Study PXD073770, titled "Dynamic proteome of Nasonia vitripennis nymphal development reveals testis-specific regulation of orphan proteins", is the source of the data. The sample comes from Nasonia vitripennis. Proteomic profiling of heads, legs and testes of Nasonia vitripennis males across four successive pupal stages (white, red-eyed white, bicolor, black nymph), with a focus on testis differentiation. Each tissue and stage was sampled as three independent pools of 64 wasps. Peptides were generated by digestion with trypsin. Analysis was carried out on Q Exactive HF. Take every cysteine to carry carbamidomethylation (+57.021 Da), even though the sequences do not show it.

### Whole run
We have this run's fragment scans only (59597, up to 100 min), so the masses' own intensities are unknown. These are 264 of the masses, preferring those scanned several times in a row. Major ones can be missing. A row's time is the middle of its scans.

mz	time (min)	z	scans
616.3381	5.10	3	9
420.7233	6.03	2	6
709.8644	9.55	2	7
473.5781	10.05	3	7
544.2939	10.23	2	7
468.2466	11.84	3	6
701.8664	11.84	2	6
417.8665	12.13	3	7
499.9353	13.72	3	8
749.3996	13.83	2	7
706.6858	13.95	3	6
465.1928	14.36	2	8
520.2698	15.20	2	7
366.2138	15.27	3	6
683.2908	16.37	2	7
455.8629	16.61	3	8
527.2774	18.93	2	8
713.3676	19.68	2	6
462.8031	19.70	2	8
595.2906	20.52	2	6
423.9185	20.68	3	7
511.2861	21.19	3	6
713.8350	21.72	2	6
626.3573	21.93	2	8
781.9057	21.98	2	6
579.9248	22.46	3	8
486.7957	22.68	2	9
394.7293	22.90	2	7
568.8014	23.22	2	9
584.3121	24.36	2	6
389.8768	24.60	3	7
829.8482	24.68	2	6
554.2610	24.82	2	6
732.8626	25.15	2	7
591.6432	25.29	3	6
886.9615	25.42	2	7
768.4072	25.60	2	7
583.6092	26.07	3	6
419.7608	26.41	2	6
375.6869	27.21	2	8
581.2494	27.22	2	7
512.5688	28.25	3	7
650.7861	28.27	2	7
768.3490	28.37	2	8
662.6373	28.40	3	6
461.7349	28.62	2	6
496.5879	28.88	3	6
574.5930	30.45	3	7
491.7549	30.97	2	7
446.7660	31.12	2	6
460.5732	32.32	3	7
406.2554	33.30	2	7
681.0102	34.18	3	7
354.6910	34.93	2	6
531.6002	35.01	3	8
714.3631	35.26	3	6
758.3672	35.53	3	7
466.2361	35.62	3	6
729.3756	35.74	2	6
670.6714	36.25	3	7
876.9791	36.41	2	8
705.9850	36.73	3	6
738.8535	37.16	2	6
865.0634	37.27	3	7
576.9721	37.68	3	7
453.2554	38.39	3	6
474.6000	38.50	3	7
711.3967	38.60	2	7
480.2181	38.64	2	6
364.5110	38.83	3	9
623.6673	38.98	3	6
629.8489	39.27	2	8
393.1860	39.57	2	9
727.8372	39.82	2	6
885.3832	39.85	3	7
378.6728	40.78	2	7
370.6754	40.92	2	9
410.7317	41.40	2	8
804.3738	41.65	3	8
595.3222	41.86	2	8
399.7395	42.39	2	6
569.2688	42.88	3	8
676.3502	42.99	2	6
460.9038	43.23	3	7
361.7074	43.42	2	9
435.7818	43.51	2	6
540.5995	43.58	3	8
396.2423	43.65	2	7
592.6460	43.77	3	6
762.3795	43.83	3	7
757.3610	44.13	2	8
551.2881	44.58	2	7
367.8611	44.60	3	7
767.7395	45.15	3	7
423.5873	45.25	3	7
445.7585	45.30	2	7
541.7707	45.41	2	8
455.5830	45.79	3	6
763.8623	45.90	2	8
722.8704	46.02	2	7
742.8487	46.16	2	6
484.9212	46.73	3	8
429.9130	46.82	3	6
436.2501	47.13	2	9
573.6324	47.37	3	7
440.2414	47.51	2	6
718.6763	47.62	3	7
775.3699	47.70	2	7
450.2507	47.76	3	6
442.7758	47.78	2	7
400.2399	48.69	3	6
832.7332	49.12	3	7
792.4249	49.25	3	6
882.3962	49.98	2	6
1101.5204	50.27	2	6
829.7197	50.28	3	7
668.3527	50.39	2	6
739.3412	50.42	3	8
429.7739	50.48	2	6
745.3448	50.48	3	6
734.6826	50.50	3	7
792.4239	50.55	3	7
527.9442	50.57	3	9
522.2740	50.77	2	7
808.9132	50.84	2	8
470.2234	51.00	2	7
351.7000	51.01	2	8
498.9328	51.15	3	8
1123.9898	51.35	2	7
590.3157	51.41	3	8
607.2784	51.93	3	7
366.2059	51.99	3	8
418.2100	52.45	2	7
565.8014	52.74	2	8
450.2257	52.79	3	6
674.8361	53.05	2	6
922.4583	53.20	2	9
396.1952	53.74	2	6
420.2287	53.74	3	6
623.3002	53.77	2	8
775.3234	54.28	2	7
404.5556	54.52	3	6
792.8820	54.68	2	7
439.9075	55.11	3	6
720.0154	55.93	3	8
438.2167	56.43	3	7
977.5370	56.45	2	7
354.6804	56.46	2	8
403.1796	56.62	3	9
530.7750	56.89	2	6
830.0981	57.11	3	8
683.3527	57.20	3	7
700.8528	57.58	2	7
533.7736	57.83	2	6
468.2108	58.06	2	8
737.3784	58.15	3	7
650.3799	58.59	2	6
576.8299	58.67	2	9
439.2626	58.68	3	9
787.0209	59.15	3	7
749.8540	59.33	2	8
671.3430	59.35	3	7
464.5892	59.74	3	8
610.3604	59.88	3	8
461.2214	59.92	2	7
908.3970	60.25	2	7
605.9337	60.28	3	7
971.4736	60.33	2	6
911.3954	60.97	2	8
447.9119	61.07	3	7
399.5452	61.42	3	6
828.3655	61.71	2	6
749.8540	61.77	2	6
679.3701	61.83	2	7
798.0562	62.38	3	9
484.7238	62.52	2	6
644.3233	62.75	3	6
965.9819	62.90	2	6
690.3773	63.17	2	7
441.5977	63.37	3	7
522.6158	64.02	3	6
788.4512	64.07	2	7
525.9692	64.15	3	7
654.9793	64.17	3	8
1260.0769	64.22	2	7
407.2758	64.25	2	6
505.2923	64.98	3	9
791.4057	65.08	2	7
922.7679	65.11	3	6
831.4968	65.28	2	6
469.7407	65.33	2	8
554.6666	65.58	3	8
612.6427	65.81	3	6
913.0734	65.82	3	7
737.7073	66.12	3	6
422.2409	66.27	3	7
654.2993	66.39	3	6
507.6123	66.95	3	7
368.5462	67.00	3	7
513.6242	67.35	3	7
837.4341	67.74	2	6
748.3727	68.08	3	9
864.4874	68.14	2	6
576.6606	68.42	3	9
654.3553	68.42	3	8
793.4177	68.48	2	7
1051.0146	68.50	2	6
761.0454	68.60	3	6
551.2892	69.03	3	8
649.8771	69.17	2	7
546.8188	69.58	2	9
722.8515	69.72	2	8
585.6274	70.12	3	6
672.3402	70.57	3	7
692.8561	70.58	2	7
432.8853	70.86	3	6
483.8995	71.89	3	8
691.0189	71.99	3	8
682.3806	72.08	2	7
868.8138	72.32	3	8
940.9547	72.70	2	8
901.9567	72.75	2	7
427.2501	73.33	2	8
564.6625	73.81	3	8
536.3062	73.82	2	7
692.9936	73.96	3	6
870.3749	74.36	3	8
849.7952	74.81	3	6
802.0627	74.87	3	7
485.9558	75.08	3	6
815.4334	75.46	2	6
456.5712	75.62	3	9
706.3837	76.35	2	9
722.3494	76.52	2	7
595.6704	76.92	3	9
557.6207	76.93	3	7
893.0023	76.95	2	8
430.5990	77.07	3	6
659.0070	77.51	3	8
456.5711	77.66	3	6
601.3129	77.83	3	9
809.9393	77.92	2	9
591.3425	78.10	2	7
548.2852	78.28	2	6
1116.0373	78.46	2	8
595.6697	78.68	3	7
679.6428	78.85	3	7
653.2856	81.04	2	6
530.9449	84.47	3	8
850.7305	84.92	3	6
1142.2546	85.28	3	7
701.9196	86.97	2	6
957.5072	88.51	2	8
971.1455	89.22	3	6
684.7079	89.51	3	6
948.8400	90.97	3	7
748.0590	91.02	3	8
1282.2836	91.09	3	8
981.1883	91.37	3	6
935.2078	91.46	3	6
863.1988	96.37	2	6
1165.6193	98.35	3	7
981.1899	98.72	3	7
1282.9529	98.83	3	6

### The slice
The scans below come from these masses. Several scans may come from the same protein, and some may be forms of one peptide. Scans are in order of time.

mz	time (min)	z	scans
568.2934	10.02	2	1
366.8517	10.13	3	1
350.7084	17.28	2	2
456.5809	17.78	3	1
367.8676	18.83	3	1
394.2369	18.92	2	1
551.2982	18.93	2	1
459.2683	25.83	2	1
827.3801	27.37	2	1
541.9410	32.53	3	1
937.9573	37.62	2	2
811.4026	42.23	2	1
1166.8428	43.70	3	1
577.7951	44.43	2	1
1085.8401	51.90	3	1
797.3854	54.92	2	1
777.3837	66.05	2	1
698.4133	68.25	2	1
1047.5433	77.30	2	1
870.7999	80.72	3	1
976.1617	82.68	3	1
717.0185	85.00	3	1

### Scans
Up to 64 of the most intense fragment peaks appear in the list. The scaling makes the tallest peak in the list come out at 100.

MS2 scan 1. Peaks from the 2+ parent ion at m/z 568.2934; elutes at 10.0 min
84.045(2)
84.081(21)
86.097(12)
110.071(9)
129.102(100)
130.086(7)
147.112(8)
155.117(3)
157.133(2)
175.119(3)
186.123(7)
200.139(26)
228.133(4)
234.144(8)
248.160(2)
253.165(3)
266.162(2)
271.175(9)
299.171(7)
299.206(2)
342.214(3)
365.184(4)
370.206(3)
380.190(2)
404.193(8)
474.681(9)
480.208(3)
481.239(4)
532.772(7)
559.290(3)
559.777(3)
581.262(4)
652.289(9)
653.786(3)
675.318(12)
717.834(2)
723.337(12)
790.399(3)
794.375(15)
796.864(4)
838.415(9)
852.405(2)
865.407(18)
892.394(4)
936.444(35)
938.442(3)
Candidate: AKAAAAATDMSK
Posterior probability: 99%
Source protein: UBX domain-containing protein 4 (A0A7M7G2K5)
Fragment annotation:
  129.102 y1-H2O
  936.444 y10
  200.139 b2
  84.081 imm(K-NH3)
  865.407 y9
  794.375 y8
  723.337 y7
  652.289 y6
  271.175 b3
  234.144 y2
  147.112 y1
  532.772 y11++
  130.086 y1-NH3
  581.262 y5
  365.184 y3
  342.214 b4
  253.165 b3-H2O
  559.290 precursor-H2O++
  559.777 precursor-NH3++
  480.208 y4

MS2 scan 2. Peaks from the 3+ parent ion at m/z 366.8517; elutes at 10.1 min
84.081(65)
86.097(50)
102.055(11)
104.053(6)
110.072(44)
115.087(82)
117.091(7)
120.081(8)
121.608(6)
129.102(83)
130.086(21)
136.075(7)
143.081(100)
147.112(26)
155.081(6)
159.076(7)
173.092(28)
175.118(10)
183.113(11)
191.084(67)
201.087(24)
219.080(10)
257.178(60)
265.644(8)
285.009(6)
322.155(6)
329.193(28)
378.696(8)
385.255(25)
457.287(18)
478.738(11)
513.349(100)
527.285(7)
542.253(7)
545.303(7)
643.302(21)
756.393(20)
Candidate: AAAEITHEEK
Posterior probability: 99%
Source protein: UBX domain-containing protein 4 (A0A7M7G2K5)
Fragment annotation:
  143.081 b2
  129.102 y1-H2O
  115.087 a2
  84.081 imm(K-NH3)
  86.097 imm(L/I)
  110.072 imm(H)
  147.112 y1
  643.302 y5
  130.086 y1-NH3
  756.393 y6
  478.738 y8++
  102.055 imm(E)
  378.696 y6++
  542.253 y4
  322.155 y5++

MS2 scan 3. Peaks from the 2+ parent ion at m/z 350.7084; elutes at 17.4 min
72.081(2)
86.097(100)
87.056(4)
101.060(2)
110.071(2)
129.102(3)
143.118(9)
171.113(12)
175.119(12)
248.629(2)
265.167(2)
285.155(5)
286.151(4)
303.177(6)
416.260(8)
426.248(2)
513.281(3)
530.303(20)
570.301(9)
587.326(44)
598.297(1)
Candidate: LGNIGAR
Posterior probability: 99%
Source protein: UBX domain-containing protein 4 (A0A7M7G2K5)
Fragment annotation:
  86.097 imm(L/I)
  587.326 y6
  530.303 y5
  171.113 b2
  175.119 y1
  143.118 a2
  570.301 y6-NH3
  416.260 y4
  303.177 y3
  285.155 b3
  286.151 y3-NH3
  87.056 imm(N)
  513.281 y5-NH3

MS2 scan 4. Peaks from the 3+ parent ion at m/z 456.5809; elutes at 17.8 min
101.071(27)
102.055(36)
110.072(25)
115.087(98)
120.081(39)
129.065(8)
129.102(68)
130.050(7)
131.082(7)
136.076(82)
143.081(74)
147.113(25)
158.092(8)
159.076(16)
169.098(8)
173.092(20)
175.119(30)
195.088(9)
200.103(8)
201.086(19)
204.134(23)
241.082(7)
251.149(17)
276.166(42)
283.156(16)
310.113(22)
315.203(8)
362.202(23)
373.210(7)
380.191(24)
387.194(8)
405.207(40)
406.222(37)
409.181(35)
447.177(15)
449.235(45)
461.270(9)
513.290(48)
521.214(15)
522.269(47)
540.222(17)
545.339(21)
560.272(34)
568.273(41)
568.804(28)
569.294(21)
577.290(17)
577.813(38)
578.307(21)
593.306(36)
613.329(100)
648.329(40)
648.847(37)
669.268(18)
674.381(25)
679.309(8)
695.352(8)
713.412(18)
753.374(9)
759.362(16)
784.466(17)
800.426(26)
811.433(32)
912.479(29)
Against scan 2, this peptide measures about 269.19 Da heavier. Shared peaks include that scan's b2. Moved by the same mass, divided by the ion's charge: that scan's y4 to 811.433 (y6 here), y5 to 912.479 (y7 here), y6++ to 513.290 (y8++ here), y8++ to 613.329 (y10++ here).
Candidate: AAAEITHEEKLR
Posterior probability: 99%
Source protein: UBX domain-containing protein 4 (A0A7M7G2K5)
Fragment annotation:
  613.329 y10++
  115.087 a2
  143.081 b2
  513.290 y8++
  577.813 y9++
  406.222 y6++
  648.847 y11++
  102.055 imm(E)
  811.433 y6
  175.119 y1
  912.479 y7
  568.804 y9-H2O++
  674.381 y5
  110.072 imm(H)
  569.294 y9-NH3++
  545.339 y4
  158.092 y1-NH3
Probable second peptide in the scan: IHECEEYETR, charge 3, m/z 455.86; its peaks: b2 251.149, y2 276.166, b3 380.191, y3 405.207, b4 540.222, y4 568.273, b5 669.268

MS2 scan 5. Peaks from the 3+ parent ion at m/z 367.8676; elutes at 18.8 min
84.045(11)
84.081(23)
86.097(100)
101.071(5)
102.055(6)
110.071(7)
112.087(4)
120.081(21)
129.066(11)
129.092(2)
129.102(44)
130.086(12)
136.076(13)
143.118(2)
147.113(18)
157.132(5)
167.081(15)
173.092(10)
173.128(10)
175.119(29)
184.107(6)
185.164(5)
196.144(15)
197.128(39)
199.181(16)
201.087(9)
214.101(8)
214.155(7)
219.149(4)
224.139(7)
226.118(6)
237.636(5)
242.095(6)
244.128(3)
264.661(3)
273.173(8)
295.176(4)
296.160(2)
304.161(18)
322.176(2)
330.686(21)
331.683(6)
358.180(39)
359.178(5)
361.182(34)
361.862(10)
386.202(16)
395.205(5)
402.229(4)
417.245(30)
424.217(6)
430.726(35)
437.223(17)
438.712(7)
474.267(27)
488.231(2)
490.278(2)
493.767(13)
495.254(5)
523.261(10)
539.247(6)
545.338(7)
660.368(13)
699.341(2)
Candidate: QIAEDKLER
Posterior probability: 99%
Source protein: UBX domain-containing protein 4 (A0A7M7G2K5)
Fragment annotation:
  86.097 imm(L/I)
  430.726 y7++
  417.245 y3
  175.119 y1
  84.081 imm(K-NH3)
  330.686 y5++
  304.161 y2
  386.202 y6-H2O++
  660.368 y5
  84.045 imm(E-H2O)
  361.862 precursor-H2O+++
  273.173 y4++
  214.155 a2
  545.338 y4
  224.139 b2-H2O
  102.055 imm(E)
  539.247 b5-H2O
  424.217 b4-H2O
  101.071 a1
  395.205 y6++
  295.176 b3-H2O
  112.087 imm(R-NH3)
  264.661 y4-NH3++
  322.176 y5-NH3++
  296.160 b3-NH3

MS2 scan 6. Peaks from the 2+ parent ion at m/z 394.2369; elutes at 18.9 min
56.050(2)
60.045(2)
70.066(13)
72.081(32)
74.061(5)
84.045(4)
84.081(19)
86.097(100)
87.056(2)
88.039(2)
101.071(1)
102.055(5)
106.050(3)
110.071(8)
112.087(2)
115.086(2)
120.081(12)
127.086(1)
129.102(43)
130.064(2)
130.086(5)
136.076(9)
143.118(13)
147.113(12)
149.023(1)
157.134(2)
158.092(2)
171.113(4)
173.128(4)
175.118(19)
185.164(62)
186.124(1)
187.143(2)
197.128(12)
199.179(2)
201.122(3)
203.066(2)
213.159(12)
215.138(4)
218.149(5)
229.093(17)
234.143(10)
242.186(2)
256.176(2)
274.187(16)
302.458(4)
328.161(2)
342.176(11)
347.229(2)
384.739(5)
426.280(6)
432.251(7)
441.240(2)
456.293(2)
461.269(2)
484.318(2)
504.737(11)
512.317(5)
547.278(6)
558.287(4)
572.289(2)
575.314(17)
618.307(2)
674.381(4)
Candidate: LVNNLKS
Posterior probability: 95%
Source protein: N-terminal acetyltransferase B complex subunit MDM20 homolog (A0A7M7LJT1)
Fragment annotation:
  86.097 imm(L/I)
  185.164 a2
  72.081 imm(V)
  84.081 imm(K-NH3)
  229.093 internal NN
  575.314 y5
  213.159 b2
  342.176 internal NNL
  234.143 y2
  674.381 y6
  558.287 y5-NH3
  106.050 y1
  242.186 internal LK
  88.039 y1-H2O
  328.161 internal VNN
  87.056 imm(N)
  60.045 imm(S)
  461.269 y4
  347.229 y3
  441.240 b4

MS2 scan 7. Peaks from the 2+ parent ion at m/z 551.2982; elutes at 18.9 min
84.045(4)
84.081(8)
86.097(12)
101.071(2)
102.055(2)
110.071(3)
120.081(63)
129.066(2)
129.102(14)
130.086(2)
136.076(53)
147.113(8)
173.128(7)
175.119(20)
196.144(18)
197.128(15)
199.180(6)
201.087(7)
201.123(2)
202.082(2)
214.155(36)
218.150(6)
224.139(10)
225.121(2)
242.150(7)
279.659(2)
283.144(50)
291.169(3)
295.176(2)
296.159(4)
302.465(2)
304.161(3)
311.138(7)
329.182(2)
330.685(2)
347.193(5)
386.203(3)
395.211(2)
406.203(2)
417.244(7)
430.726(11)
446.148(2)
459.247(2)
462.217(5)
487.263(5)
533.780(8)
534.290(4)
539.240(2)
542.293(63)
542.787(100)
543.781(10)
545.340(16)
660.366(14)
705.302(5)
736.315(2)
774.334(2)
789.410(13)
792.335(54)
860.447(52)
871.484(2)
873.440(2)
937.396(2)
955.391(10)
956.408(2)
The same neutral mass as scan 5, in a different charge state and at about the same time. The peaks in common include scan 5's y1, y2, y3, y4, y5, y5++, y6++ and y7++.
Candidate: QIAEDKLER
Posterior probability: 99%
Source protein: UBX domain-containing protein 4 (A0A7M7G2K5)
Fragment annotation:
  542.787 precursor-NH3++
  542.293 precursor-H2O++
  860.447 y7
  214.155 a2
  175.119 y1
  545.340 y4
  660.366 y5
  789.410 y6
  86.097 imm(L/I)
  430.726 y7++
  224.139 b2-H2O
  84.081 imm(K-NH3)
  201.087 internal AE
  417.244 y3
  242.150 b2
  487.263 y8++
  84.045 imm(E-H2O)
  296.159 b3-NH3
  386.203 y6-H2O++
  304.161 y2
  101.071 a1
  102.055 imm(E)
  225.121 b2-NH3
  330.685 y5++
  295.176 b3-H2O
  539.240 b5-H2O
  395.211 y6++
Probable second peptide in the scan: FYSNEDEAK, charge 2, m/z 551.74; its peaks: y1 147.113, y2 218.150, b2 311.138, y3 347.193, y4 462.217, y6 705.302, y7 792.335

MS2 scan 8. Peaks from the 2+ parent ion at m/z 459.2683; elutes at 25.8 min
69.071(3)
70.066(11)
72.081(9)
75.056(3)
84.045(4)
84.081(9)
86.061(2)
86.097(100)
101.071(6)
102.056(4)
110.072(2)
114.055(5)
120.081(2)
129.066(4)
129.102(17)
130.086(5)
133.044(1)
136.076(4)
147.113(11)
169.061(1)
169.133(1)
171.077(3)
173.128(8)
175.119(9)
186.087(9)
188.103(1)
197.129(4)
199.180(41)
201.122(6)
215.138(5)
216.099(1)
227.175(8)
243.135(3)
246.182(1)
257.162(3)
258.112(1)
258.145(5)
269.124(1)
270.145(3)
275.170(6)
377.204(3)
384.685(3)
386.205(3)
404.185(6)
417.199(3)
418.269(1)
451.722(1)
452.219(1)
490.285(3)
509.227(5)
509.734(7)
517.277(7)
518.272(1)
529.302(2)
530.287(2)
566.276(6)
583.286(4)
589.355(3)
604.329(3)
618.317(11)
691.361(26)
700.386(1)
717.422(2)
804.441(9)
Candidate: ISQVLTEK
Posterior probability: 95%
Source protein: N-terminal acetyltransferase B complex subunit MDM20 homolog (A0A7M7LJT1)
Fragment annotation:
  86.097 imm(L/I)
  129.102 y1-H2O
  147.113 y1
  84.081 imm(K-NH3)
  72.081 imm(V)
  804.441 y7
  173.128 a2
  101.071 imm(Q)
  201.122 b2
  130.086 y1-NH3
  258.145 y2-H2O
  102.056 imm(E)
  84.045 imm(E-H2O)
  589.355 y5
  490.285 y4
  377.204 y3
  717.422 y6
  700.386 y6-NH3

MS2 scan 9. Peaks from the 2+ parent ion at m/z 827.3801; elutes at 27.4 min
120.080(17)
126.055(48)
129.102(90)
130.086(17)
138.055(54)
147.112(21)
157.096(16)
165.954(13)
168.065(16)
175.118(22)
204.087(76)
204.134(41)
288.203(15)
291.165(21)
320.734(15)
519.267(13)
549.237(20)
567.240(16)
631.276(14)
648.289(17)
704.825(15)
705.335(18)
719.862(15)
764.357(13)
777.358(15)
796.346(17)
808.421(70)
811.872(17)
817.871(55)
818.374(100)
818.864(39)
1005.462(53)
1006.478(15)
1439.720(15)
Candidate: unidentified

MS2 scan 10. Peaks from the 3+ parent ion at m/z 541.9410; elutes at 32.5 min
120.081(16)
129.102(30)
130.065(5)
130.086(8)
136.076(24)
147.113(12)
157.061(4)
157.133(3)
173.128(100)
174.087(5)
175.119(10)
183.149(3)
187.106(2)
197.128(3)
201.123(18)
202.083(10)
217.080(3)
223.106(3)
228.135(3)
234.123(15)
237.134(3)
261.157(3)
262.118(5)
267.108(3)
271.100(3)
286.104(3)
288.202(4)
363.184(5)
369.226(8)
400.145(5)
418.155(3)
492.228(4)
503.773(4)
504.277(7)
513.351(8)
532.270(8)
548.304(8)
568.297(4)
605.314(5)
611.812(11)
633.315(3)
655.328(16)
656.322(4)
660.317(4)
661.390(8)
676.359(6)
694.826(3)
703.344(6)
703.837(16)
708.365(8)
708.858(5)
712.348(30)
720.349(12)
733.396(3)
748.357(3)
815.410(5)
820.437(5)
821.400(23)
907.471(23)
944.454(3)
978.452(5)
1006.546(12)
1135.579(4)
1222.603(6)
Candidate: SLNSSEVSSKLESEK
Posterior probability: 99%
Source protein: UBX domain-containing protein 4 (A0A7M7G2K5)
Fragment annotation:
  173.128 a2
  712.348 y13++
  129.102 y1-H2O
  907.471 y8
  201.123 b2
  655.328 y12++
  703.837 y13-NH3++
  147.113 y1
  1006.546 y9
  611.812 y11++
  202.083 internal NS
  130.086 y1-NH3
  703.344 y13-H2O++
  1222.603 y11
  820.437 y7
  605.314 y5
  363.184 y3
  174.087 internal NS-CO
  1135.579 y10
  492.228 y4
  568.297 y10++
  503.773 y9++
  733.396 y6
  228.135 internal LN
  418.155 internal NSSE
  217.080 internal SE
  187.106 internal VS

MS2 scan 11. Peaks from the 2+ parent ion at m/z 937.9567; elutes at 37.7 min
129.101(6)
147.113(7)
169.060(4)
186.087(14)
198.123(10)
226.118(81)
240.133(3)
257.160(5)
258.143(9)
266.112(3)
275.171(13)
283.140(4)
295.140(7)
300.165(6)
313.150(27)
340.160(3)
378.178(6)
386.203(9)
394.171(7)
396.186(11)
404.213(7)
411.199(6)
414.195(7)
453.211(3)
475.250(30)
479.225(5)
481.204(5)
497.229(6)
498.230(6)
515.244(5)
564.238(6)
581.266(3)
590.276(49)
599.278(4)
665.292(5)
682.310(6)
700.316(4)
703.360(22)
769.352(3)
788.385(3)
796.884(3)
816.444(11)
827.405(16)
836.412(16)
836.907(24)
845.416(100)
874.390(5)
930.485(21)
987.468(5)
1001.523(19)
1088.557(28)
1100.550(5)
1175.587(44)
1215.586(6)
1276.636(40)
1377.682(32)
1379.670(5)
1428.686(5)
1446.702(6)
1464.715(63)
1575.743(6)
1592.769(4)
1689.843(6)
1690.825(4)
Candidate: ANPQSTTSSANLIDAEQK
Posterior probability: 99%
Source protein: UBX domain-containing protein 4 (A0A7M7G2K5)
Fragment annotation:
  845.416 y16++
  226.118 internal PQ
  1464.715 y14
  590.276 y5
  1175.587 y11
  1276.636 y12
  1377.682 y13
  475.250 y4
  1088.557 y10
  313.150 internal PQS
  836.907 y16-NH3++
  703.360 y6
  930.485 y8
  1001.523 y9
  836.412 y16-H2O++
  186.087 b2
  275.171 y2
  816.444 y7
  198.123 internal PQ-CO
  386.203 y3-H2O
  258.143 y2-NH3
  295.140 internal PQS-H2O
  394.171 b4-NH3
  414.195 internal PQST
  404.213 y3
  147.113 y1
  1446.702 y14-H2O
  498.230 b5
  411.199 b4
  1575.743 y15-NH3
  682.310 b7-H2O
  129.101 y1-H2O
  481.204 b5-NH3
  257.160 y2-H2O
  515.244 internal PQSTT
  874.390 b9
  599.278 b6
  283.140 b3
  1592.769 y15
  169.060 b2-NH3
  581.266 b6-H2O
  266.112 b3-NH3
  796.884 y15++
  340.160 internal NPQ
  769.352 b8-H2O

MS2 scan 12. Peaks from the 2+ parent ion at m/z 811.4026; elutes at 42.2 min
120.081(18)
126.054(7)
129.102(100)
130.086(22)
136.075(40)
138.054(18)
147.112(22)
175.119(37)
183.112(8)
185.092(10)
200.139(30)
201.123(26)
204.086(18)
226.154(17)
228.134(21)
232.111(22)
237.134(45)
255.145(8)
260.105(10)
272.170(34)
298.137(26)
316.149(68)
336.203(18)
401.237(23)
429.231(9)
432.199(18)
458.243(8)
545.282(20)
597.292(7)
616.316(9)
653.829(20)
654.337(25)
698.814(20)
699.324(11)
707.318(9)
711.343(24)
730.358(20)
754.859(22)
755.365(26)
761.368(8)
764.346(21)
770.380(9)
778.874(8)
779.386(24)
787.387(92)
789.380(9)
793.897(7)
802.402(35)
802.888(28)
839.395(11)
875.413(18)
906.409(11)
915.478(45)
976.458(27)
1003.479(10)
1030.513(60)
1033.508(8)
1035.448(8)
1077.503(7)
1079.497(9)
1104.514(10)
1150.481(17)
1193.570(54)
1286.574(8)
Candidate: LSDLYDKGNALCPR
Posterior probability: 99%
Source protein: N-terminal acetyltransferase B complex subunit MDM20 homolog (A0A7M7LJT1)
Fragment annotation:
  787.387 y7
  316.149 b3
  1030.513 y9
  1193.570 y10
  915.478 y8
  136.075 imm(Y)
  175.119 y1
  802.402 precursor-H2O++
  272.170 y2
  802.888 precursor-NH3++
  201.123 b2
  755.365 y13++ iso1
  298.137 b3-H2O
  654.337 y11++ iso1
  711.343 y12++
  401.237 a4
  754.859 y13++
  545.282 y4
  730.358 y6
  653.829 y11++
  875.413 b8-NH3
  432.199 y3
  429.231 b4
  616.316 y5
  707.318 b6
  458.243 y8++
  183.112 b2-H2O
  255.145 y2-NH3
  1077.503 b10
  597.292 y10++

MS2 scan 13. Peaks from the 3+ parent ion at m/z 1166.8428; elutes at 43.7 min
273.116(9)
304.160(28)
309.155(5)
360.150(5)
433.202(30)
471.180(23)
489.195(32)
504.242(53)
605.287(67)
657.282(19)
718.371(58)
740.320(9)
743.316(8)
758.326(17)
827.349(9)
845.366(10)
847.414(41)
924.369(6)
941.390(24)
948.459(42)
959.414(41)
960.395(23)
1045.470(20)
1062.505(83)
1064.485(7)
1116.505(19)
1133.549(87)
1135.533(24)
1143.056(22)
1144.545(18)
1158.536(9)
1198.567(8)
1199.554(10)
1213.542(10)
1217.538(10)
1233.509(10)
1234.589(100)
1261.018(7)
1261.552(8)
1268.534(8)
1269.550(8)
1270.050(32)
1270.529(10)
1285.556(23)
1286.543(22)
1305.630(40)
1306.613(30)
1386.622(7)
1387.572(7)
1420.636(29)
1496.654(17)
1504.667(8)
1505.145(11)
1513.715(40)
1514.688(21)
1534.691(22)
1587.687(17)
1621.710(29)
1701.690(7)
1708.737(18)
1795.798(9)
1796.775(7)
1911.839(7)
Candidate: SQGSEPATSNPTQTAEDSSSNDATANTELTAEER isolated at M+2
Posterior probability: 90%
Alternatives: SQGSEPATSNPTQ[Deamidated]TAEDSSSNDATANTELTAEER isolated at M+1 (prob. 10%)
Either deamidation, or the instrument picked a heavier isotope.
Source protein: UBX domain-containing protein 4 (A0A7M7G2K5)
Fragment annotation (first sequence):
  1234.589 y11
  1133.549 y10
  1062.505 y9
  605.287 y5
  718.371 y6
  504.242 y4
  948.459 y8
  959.414 b10
  847.414 y7
  1305.630 y12
  489.195 b5
  1270.050 y24++ iso1
  433.202 y3
  1621.710 y15
  1420.636 y13
  304.160 y2
  941.390 b10-H2O
  1285.556 b13
  471.180 b5-H2O
  1534.691 y14
  1045.470 y9-NH3
  657.282 b7
  1116.505 y10-NH3
  1708.737 y16
  758.326 b8
  845.366 b9
  827.349 b9-H2O
  1795.798 y17
  740.320 b8-H2O
  273.116 b3
  1269.550 y24++
  1504.667 y29++
  1268.534 b13-NH3
  1701.690 b17
  1386.622 b14
  360.150 b4

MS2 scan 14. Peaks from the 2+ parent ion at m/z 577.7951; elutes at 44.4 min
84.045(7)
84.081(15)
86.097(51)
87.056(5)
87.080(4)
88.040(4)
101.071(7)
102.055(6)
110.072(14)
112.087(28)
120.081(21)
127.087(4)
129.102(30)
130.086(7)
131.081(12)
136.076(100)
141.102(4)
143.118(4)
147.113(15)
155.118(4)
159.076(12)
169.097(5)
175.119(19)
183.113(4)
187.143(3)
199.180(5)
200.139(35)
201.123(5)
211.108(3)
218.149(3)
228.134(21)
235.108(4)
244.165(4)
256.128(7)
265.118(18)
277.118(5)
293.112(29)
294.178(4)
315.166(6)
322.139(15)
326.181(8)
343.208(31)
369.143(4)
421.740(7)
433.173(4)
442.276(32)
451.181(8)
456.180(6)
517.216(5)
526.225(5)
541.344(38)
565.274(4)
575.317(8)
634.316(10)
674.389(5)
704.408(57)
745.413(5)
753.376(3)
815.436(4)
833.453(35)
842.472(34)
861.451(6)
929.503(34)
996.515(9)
Candidate: SAYEYVVPAR
Posterior probability: 99%
Source protein: Deoxyuridine 5'-triphosphate nucleotidohydrolase (100120364, A0A7M7G8X5)
Fragment annotation:
  136.076 imm(Y)
  704.408 y6
  541.344 y5
  833.453 y7
  442.276 y4
  343.208 y3
  293.112 internal YE
  112.087 imm(R-NH3)
  175.119 y1
  265.118 internal YE-CO
  322.139 b3
  159.076 b2
  131.081 a2
  996.515 y8
  326.181 y3-NH3
  451.181 b4
  84.045 imm(E-H2O)
  456.180 internal YEY
  102.055 imm(E)
  169.097 internal PA
  141.102 internal PA-CO
  433.173 b4-H2O
  815.436 y7-H2O
  235.108 internal AY

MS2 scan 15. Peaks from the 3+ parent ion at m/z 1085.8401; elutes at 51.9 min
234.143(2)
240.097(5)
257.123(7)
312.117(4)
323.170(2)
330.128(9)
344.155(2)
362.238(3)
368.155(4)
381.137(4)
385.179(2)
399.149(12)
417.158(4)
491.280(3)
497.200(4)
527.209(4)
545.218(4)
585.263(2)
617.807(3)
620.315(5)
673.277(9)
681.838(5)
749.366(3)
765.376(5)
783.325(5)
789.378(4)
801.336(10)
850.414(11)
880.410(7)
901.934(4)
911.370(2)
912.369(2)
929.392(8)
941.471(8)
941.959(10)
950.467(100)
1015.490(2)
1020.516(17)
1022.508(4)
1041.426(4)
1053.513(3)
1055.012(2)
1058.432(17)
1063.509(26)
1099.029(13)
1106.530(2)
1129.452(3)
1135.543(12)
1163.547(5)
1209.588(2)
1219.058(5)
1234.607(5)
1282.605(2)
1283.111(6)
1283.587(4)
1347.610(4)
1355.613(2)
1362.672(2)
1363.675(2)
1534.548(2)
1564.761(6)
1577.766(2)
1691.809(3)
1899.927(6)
Candidate: not identified

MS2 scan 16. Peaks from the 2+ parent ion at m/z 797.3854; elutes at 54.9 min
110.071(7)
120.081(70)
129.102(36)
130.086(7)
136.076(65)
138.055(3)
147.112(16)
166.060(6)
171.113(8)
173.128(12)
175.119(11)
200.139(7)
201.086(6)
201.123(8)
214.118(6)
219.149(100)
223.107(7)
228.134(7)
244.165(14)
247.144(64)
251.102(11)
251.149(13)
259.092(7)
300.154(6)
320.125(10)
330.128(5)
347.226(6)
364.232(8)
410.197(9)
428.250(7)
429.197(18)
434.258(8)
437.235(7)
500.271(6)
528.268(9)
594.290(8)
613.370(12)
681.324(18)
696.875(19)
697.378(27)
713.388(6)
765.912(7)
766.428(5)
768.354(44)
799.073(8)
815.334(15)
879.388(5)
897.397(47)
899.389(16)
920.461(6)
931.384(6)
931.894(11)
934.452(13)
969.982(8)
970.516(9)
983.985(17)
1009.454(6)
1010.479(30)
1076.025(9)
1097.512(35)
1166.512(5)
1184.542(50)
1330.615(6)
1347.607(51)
Candidate: FVYSSLESSCSSLK
Posterior probability: 90%
Source protein: N-terminal acetyltransferase B complex subunit MDM20 homolog (A0A7M7LJT1)
Fragment annotation:
  219.149 a2
  120.081 imm(F)
  136.076 imm(Y)
  247.144 b2
  1347.607 y12
  1184.542 y11
  897.397 y8
  768.354 y7
  129.102 y1-H2O
  1097.512 y10
  1010.479 y9
  681.324 y6
  147.112 y1
  173.128 internal SL-CO
  251.102 internal YS
  201.123 internal SL
  594.290 y5
  434.258 y4
  223.107 internal YS-CO
  130.086 y1-NH3
  347.226 y3
  879.388 y8-H2O

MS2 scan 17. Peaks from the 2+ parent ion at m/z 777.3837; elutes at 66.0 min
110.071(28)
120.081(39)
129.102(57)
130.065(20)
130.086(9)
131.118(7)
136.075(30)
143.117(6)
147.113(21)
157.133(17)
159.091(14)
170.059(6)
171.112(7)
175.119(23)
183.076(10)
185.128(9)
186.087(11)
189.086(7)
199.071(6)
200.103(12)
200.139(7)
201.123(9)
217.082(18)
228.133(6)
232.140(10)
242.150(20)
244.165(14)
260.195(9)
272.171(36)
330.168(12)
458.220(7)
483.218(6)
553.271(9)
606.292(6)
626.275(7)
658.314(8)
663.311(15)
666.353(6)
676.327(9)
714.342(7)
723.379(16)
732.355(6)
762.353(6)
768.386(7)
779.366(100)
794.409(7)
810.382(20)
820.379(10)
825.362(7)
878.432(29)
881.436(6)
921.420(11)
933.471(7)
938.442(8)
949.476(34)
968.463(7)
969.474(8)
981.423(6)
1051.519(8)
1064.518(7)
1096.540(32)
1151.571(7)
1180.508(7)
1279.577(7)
Candidate: TDLQFAVPEGTYGR
Posterior probability: 99%
Source protein: Deoxyuridine 5'-triphosphate nucleotidohydrolase (100120364, A0A7M7G8X5)
Fragment annotation:
  779.366 y7
  120.081 imm(F)
  949.476 y9
  1096.540 y10
  136.075 imm(Y)
  878.432 y8
  175.119 y1
  242.150 internal LQ
  217.082 b2
  330.168 b3
  232.140 y2
  553.271 y5
  676.327 b6
  658.314 b6-H2O
  458.220 b4
  171.112 internal AV
  189.086 a2
  143.117 internal AV-CO
  199.071 b2-H2O

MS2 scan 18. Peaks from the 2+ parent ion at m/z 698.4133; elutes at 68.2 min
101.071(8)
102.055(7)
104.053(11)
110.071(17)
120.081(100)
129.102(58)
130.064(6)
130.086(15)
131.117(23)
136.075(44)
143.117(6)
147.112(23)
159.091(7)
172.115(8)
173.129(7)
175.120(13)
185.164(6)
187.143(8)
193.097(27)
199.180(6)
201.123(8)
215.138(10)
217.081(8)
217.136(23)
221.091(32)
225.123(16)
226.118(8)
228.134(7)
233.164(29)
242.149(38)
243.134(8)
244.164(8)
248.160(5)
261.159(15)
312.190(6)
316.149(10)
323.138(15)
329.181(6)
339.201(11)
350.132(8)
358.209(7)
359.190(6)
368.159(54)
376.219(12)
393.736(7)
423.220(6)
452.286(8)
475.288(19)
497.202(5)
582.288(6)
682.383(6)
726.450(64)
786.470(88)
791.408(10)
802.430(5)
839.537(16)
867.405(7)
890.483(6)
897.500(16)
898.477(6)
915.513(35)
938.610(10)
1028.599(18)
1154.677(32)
Candidate: LQSEVIPQLLQK
Posterior probability: 99%
Source protein: N-terminal acetyltransferase B complex subunit MDM20 homolog (A0A7M7LJT1)
Fragment annotation:
  726.450 y6
  129.102 y1-H2O
  242.149 b2
  1154.677 y10
  147.112 y1
  839.537 y7
  225.123 b2-NH3
  130.086 y1-NH3
  938.610 y8
  101.071 imm(Q)
  102.055 imm(E)
  329.181 b3

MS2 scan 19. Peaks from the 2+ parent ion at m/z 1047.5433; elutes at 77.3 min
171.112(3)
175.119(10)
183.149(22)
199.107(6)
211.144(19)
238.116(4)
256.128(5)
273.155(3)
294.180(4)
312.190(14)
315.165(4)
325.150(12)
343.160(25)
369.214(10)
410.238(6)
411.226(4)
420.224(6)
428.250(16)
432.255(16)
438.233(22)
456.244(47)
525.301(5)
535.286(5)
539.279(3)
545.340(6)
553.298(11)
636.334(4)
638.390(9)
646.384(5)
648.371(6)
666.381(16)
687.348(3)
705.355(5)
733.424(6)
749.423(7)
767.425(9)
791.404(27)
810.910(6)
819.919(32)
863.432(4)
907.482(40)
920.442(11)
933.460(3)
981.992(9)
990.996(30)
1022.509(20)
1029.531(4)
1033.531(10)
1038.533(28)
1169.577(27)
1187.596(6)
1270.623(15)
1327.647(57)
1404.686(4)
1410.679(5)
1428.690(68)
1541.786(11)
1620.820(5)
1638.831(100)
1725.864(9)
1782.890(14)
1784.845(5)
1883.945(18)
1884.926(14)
Candidate: LPTGSPITGTFDSSSTLGSLR
Posterior probability: 99%
Source protein: UBX domain-containing protein 4 (A0A7M7G2K5)
Fragment annotation:
  1638.831 y16
  1428.690 y14
  1327.647 y13
  456.244 b5
  907.482 y9
  819.919 y16++
  990.996 y20++
  1038.533 precursor-H2O++
  1169.577 y11
  343.160 internal PTGS
  183.149 a2
  438.233 b5-H2O
  1022.509 y10
  211.144 b2
  1883.945 y19
  428.250 a5
  666.381 b7
  432.255 y4
  1270.623 y12
  312.190 b3
  1782.890 y18
  553.298 b6
  1541.786 y15
  175.119 y1
  369.214 b4
  638.390 a7
  1725.864 y17
  981.992 y20-H2O++
  767.425 b8
  749.423 b8-H2O
  199.107 internal PT
  733.424 y7
  810.910 y16-H2O++
  545.340 y5
  1187.596 b12
  648.371 b7-H2O
  256.128 internal PTG
  525.301 a6
  1620.820 y16-H2O
  1410.679 y14-H2O
  646.384 y6
  535.286 b6-H2O
  238.116 internal PTG-H2O
  863.432 y17++
  294.180 b3-H2O
  171.112 internal LG
  933.460 y19-H2O++

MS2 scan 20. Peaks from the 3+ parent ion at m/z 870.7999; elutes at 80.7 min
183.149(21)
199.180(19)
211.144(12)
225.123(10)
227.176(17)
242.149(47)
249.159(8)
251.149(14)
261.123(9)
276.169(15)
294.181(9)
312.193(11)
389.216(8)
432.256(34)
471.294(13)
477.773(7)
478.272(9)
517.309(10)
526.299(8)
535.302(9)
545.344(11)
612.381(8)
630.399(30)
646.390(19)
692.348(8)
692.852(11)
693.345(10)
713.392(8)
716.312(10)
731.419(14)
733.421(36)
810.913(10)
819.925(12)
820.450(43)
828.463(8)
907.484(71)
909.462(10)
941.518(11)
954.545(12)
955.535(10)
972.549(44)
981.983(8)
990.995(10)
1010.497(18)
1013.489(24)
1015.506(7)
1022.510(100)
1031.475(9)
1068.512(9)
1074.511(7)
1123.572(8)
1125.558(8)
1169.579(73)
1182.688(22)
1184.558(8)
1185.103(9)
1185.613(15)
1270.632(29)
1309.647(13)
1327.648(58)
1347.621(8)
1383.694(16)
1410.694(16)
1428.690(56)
Relative to scan 19, the neutral mass is about 516.31 Da heavier. Recurring here: scan 19's y9, y10, y11, y12, y13, y14, y16++ and y20++. Shifted by that mass: scan 19's b5 to 972.549 (b9 here), b7 to 1182.688 (b11 here).
Candidate: IQFKLPTGSPITGTFDSSSTLGSLR
Posterior probability: 99%
Source protein: UBX domain-containing protein 4 (A0A7M7G2K5)
Fragment annotation:
  1022.510 y10
  1169.579 y11
  907.484 y9
  1327.648 y13
  1428.690 y14
  242.149 b2
  972.549 b9
  820.450 y8
  733.421 y7
  432.256 y4
  630.399 b5
  1270.632 y12
  1182.688 b11
  183.149 internal LP-CO
  646.390 y6
  1410.694 y14-H2O
  276.169 internal FK
  1309.647 y13-H2O
  954.545 b9-H2O
  211.144 internal LP
  819.925 y16++
  312.193 internal LPT
  545.344 y5
  517.309 b4
  810.913 y16-H2O++
  990.995 y20++
  225.123 b2-NH3
  535.302 b10++
  294.181 internal LPT-H2O
  612.381 b5-H2O
  389.216 b3
  526.299 b10-H2O++
  981.983 y20-H2O++
  477.773 b9-H2O++

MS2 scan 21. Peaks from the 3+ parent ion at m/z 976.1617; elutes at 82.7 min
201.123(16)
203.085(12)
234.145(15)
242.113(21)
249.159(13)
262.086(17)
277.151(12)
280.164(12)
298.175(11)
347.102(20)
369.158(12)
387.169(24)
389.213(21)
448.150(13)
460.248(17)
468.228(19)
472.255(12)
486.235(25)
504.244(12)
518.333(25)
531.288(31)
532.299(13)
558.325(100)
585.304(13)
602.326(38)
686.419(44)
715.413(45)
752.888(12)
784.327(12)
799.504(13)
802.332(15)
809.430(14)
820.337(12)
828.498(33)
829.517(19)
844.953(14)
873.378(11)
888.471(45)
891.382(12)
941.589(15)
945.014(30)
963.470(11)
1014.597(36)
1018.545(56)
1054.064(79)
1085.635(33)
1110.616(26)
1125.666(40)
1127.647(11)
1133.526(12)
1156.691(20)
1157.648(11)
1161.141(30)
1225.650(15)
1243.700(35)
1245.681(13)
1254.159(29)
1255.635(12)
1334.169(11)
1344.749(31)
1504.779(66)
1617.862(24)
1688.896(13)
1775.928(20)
Candidate: ASTCGETLAFLSAICTSAASQIKPNISK
Posterior probability: 99%
Source protein: N-terminal acetyltransferase B complex subunit MDM20 homolog (A0A7M7LJT1)
Fragment annotation:
  558.325 y5
  1054.064 y20++
  1504.779 y14
  1018.545 y19++
  888.471 y17++
  686.419 y6
  1014.597 y9
  1243.700 y12
  1085.635 y10
  1344.749 y13
  1161.141 y22++
  945.014 y18++
  1254.159 y24++
  1110.616 y21++
  1617.862 y15
  242.113 b3-H2O
  1775.928 y17
  347.102 internal CGE
  262.086 internal TC
  201.123 internal LS
  1225.650 y23++
  802.332 b8-H2O
  234.145 y2
  809.430 y15++
  844.953 y16++
  448.150 internal TCGE
  1688.896 y16
  799.504 y7
  1133.526 b11-H2O
  891.382 b9
  752.888 y14++
  873.378 b9-H2O
  1334.169 y25++

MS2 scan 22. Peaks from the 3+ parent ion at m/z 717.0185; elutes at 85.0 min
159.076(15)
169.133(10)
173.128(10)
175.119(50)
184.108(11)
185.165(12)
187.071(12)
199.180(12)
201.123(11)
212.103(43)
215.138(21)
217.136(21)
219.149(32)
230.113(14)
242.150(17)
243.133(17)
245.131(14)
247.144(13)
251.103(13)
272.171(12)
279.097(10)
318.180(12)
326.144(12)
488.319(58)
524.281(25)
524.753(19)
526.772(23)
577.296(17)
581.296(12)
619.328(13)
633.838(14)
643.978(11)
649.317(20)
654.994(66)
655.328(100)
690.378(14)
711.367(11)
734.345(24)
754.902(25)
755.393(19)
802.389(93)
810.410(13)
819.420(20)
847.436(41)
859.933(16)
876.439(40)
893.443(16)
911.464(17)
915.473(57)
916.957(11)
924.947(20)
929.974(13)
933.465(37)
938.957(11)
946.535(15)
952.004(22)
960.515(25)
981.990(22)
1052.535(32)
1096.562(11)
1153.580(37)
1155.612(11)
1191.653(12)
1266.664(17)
Candidate: ADPNNEELLTHLFMSYVR
Posterior probability: 99%
Source protein: N-terminal acetyltransferase B complex subunit MDM20 homolog (A0A7M7LJT1)
Fragment annotation:
  655.328 y5
  802.389 y6
  654.994 y16+++
  915.473 y7
  175.119 y1
  212.103 internal PN
  876.439 y14++
  1153.580 y9
  933.465 y15++
  1052.535 y8
  524.281 y4
  754.902 y12++
  526.772 y8++
  981.990 y16++
  215.138 internal LT
  819.420 y13++
  924.947 y15-NH3++
  577.296 y9++
  243.133 internal EL
  1266.664 y10
  159.076 a2
  690.378 y11++
  633.838 y10++
  251.103 internal SY
  810.410 y13-H2O++
  187.071 b2
  326.144 internal PNN
  184.108 internal PN-CO

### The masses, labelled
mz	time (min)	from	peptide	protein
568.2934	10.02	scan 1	AKAAAAATDMSK	UBX domain-containing protein 4 (A0A7M7G2K5)
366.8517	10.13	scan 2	AAAEITHEEK	UBX domain-containing protein 4 (A0A7M7G2K5)
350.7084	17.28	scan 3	LGNIGAR	UBX domain-containing protein 4 (A0A7M7G2K5)
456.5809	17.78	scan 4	AAAEITHEEKLR	UBX domain-containing protein 4 (A0A7M7G2K5)
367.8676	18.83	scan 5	QIAEDKLER	UBX domain-containing protein 4 (A0A7M7G2K5)
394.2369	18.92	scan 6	LVNNLKS	N-terminal acetyltransferase B complex subunit MDM20 homolog (A0A7M7LJT1)
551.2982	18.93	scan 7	QIAEDKLER	UBX domain-containing protein 4 (A0A7M7G2K5)
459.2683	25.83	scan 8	ISQVLTEK	N-terminal acetyltransferase B complex subunit MDM20 homolog (A0A7M7LJT1)
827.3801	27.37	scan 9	unassigned	-
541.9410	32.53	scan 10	SLNSSEVSSKLESEK	UBX domain-containing protein 4 (A0A7M7G2K5)
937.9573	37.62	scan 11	ANPQSTTSSANLIDAEQK	UBX domain-containing protein 4 (A0A7M7G2K5)
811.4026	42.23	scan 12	LSDLYDKGNALCPR	N-terminal acetyltransferase B complex subunit MDM20 homolog (A0A7M7LJT1)
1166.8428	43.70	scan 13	SQGSEPATSNPTQTAEDSSSNDATANTELTAEER isolated at M+2	UBX domain-containing protein 4 (A0A7M7G2K5)
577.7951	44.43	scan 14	SAYEYVVPAR	Deoxyuridine 5'-triphosphate nucleotidohydrolase (A0A7M7G8X5)
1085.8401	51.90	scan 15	unassigned	-
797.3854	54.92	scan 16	FVYSSLESSCSSLK	N-terminal acetyltransferase B complex subunit MDM20 homolog (A0A7M7LJT1)
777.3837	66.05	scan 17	TDLQFAVPEGTYGR	Deoxyuridine 5'-triphosphate nucleotidohydrolase (A0A7M7G8X5)
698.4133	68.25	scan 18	LQSEVIPQLLQK	N-terminal acetyltransferase B complex subunit MDM20 homolog (A0A7M7LJT1)
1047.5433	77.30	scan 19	LPTGSPITGTFDSSSTLGSLR	UBX domain-containing protein 4 (A0A7M7G2K5)
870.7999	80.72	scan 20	IQFKLPTGSPITGTFDSSSTLGSLR	UBX domain-containing protein 4 (A0A7M7G2K5)
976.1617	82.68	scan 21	ASTCGETLAFLSAICTSAASQIKPNISK	N-terminal acetyltransferase B complex subunit MDM20 homolog (A0A7M7LJT1)
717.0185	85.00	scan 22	ADPNNEELLTHLFMSYVR	N-terminal acetyltransferase B complex subunit MDM20 homolog (A0A7M7LJT1)

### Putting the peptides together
- Scans 1, 2, 3, 4, 5, 7, 10, 11, 13, 19 and 20: 10 peptides of UBX domain-containing protein 4 (A0A7M7G2K5). These scans cover residues 39-53, 114-131, 144-189, 260-268, 294-305, 308-332 and 455-461 of its 501 residues.
- Scans 6, 8, 12, 16, 18, 21 and 22: 7 peptides of N-terminal acetyltransferase B complex subunit MDM20 homolog (A0A7M7LJT1). These scans cover residues 111-128, 414-427, 693-704, 786-813, 838-845, 879-892 and 901-907 of its 907 residues.
- Scans 14 and 17: 2 peptides of Deoxyuridine 5'-triphosphate nucleotidohydrolase (100120364, A0A7M7G8X5). These scans cover residues 35-44 and 51-64 of its 147 residues.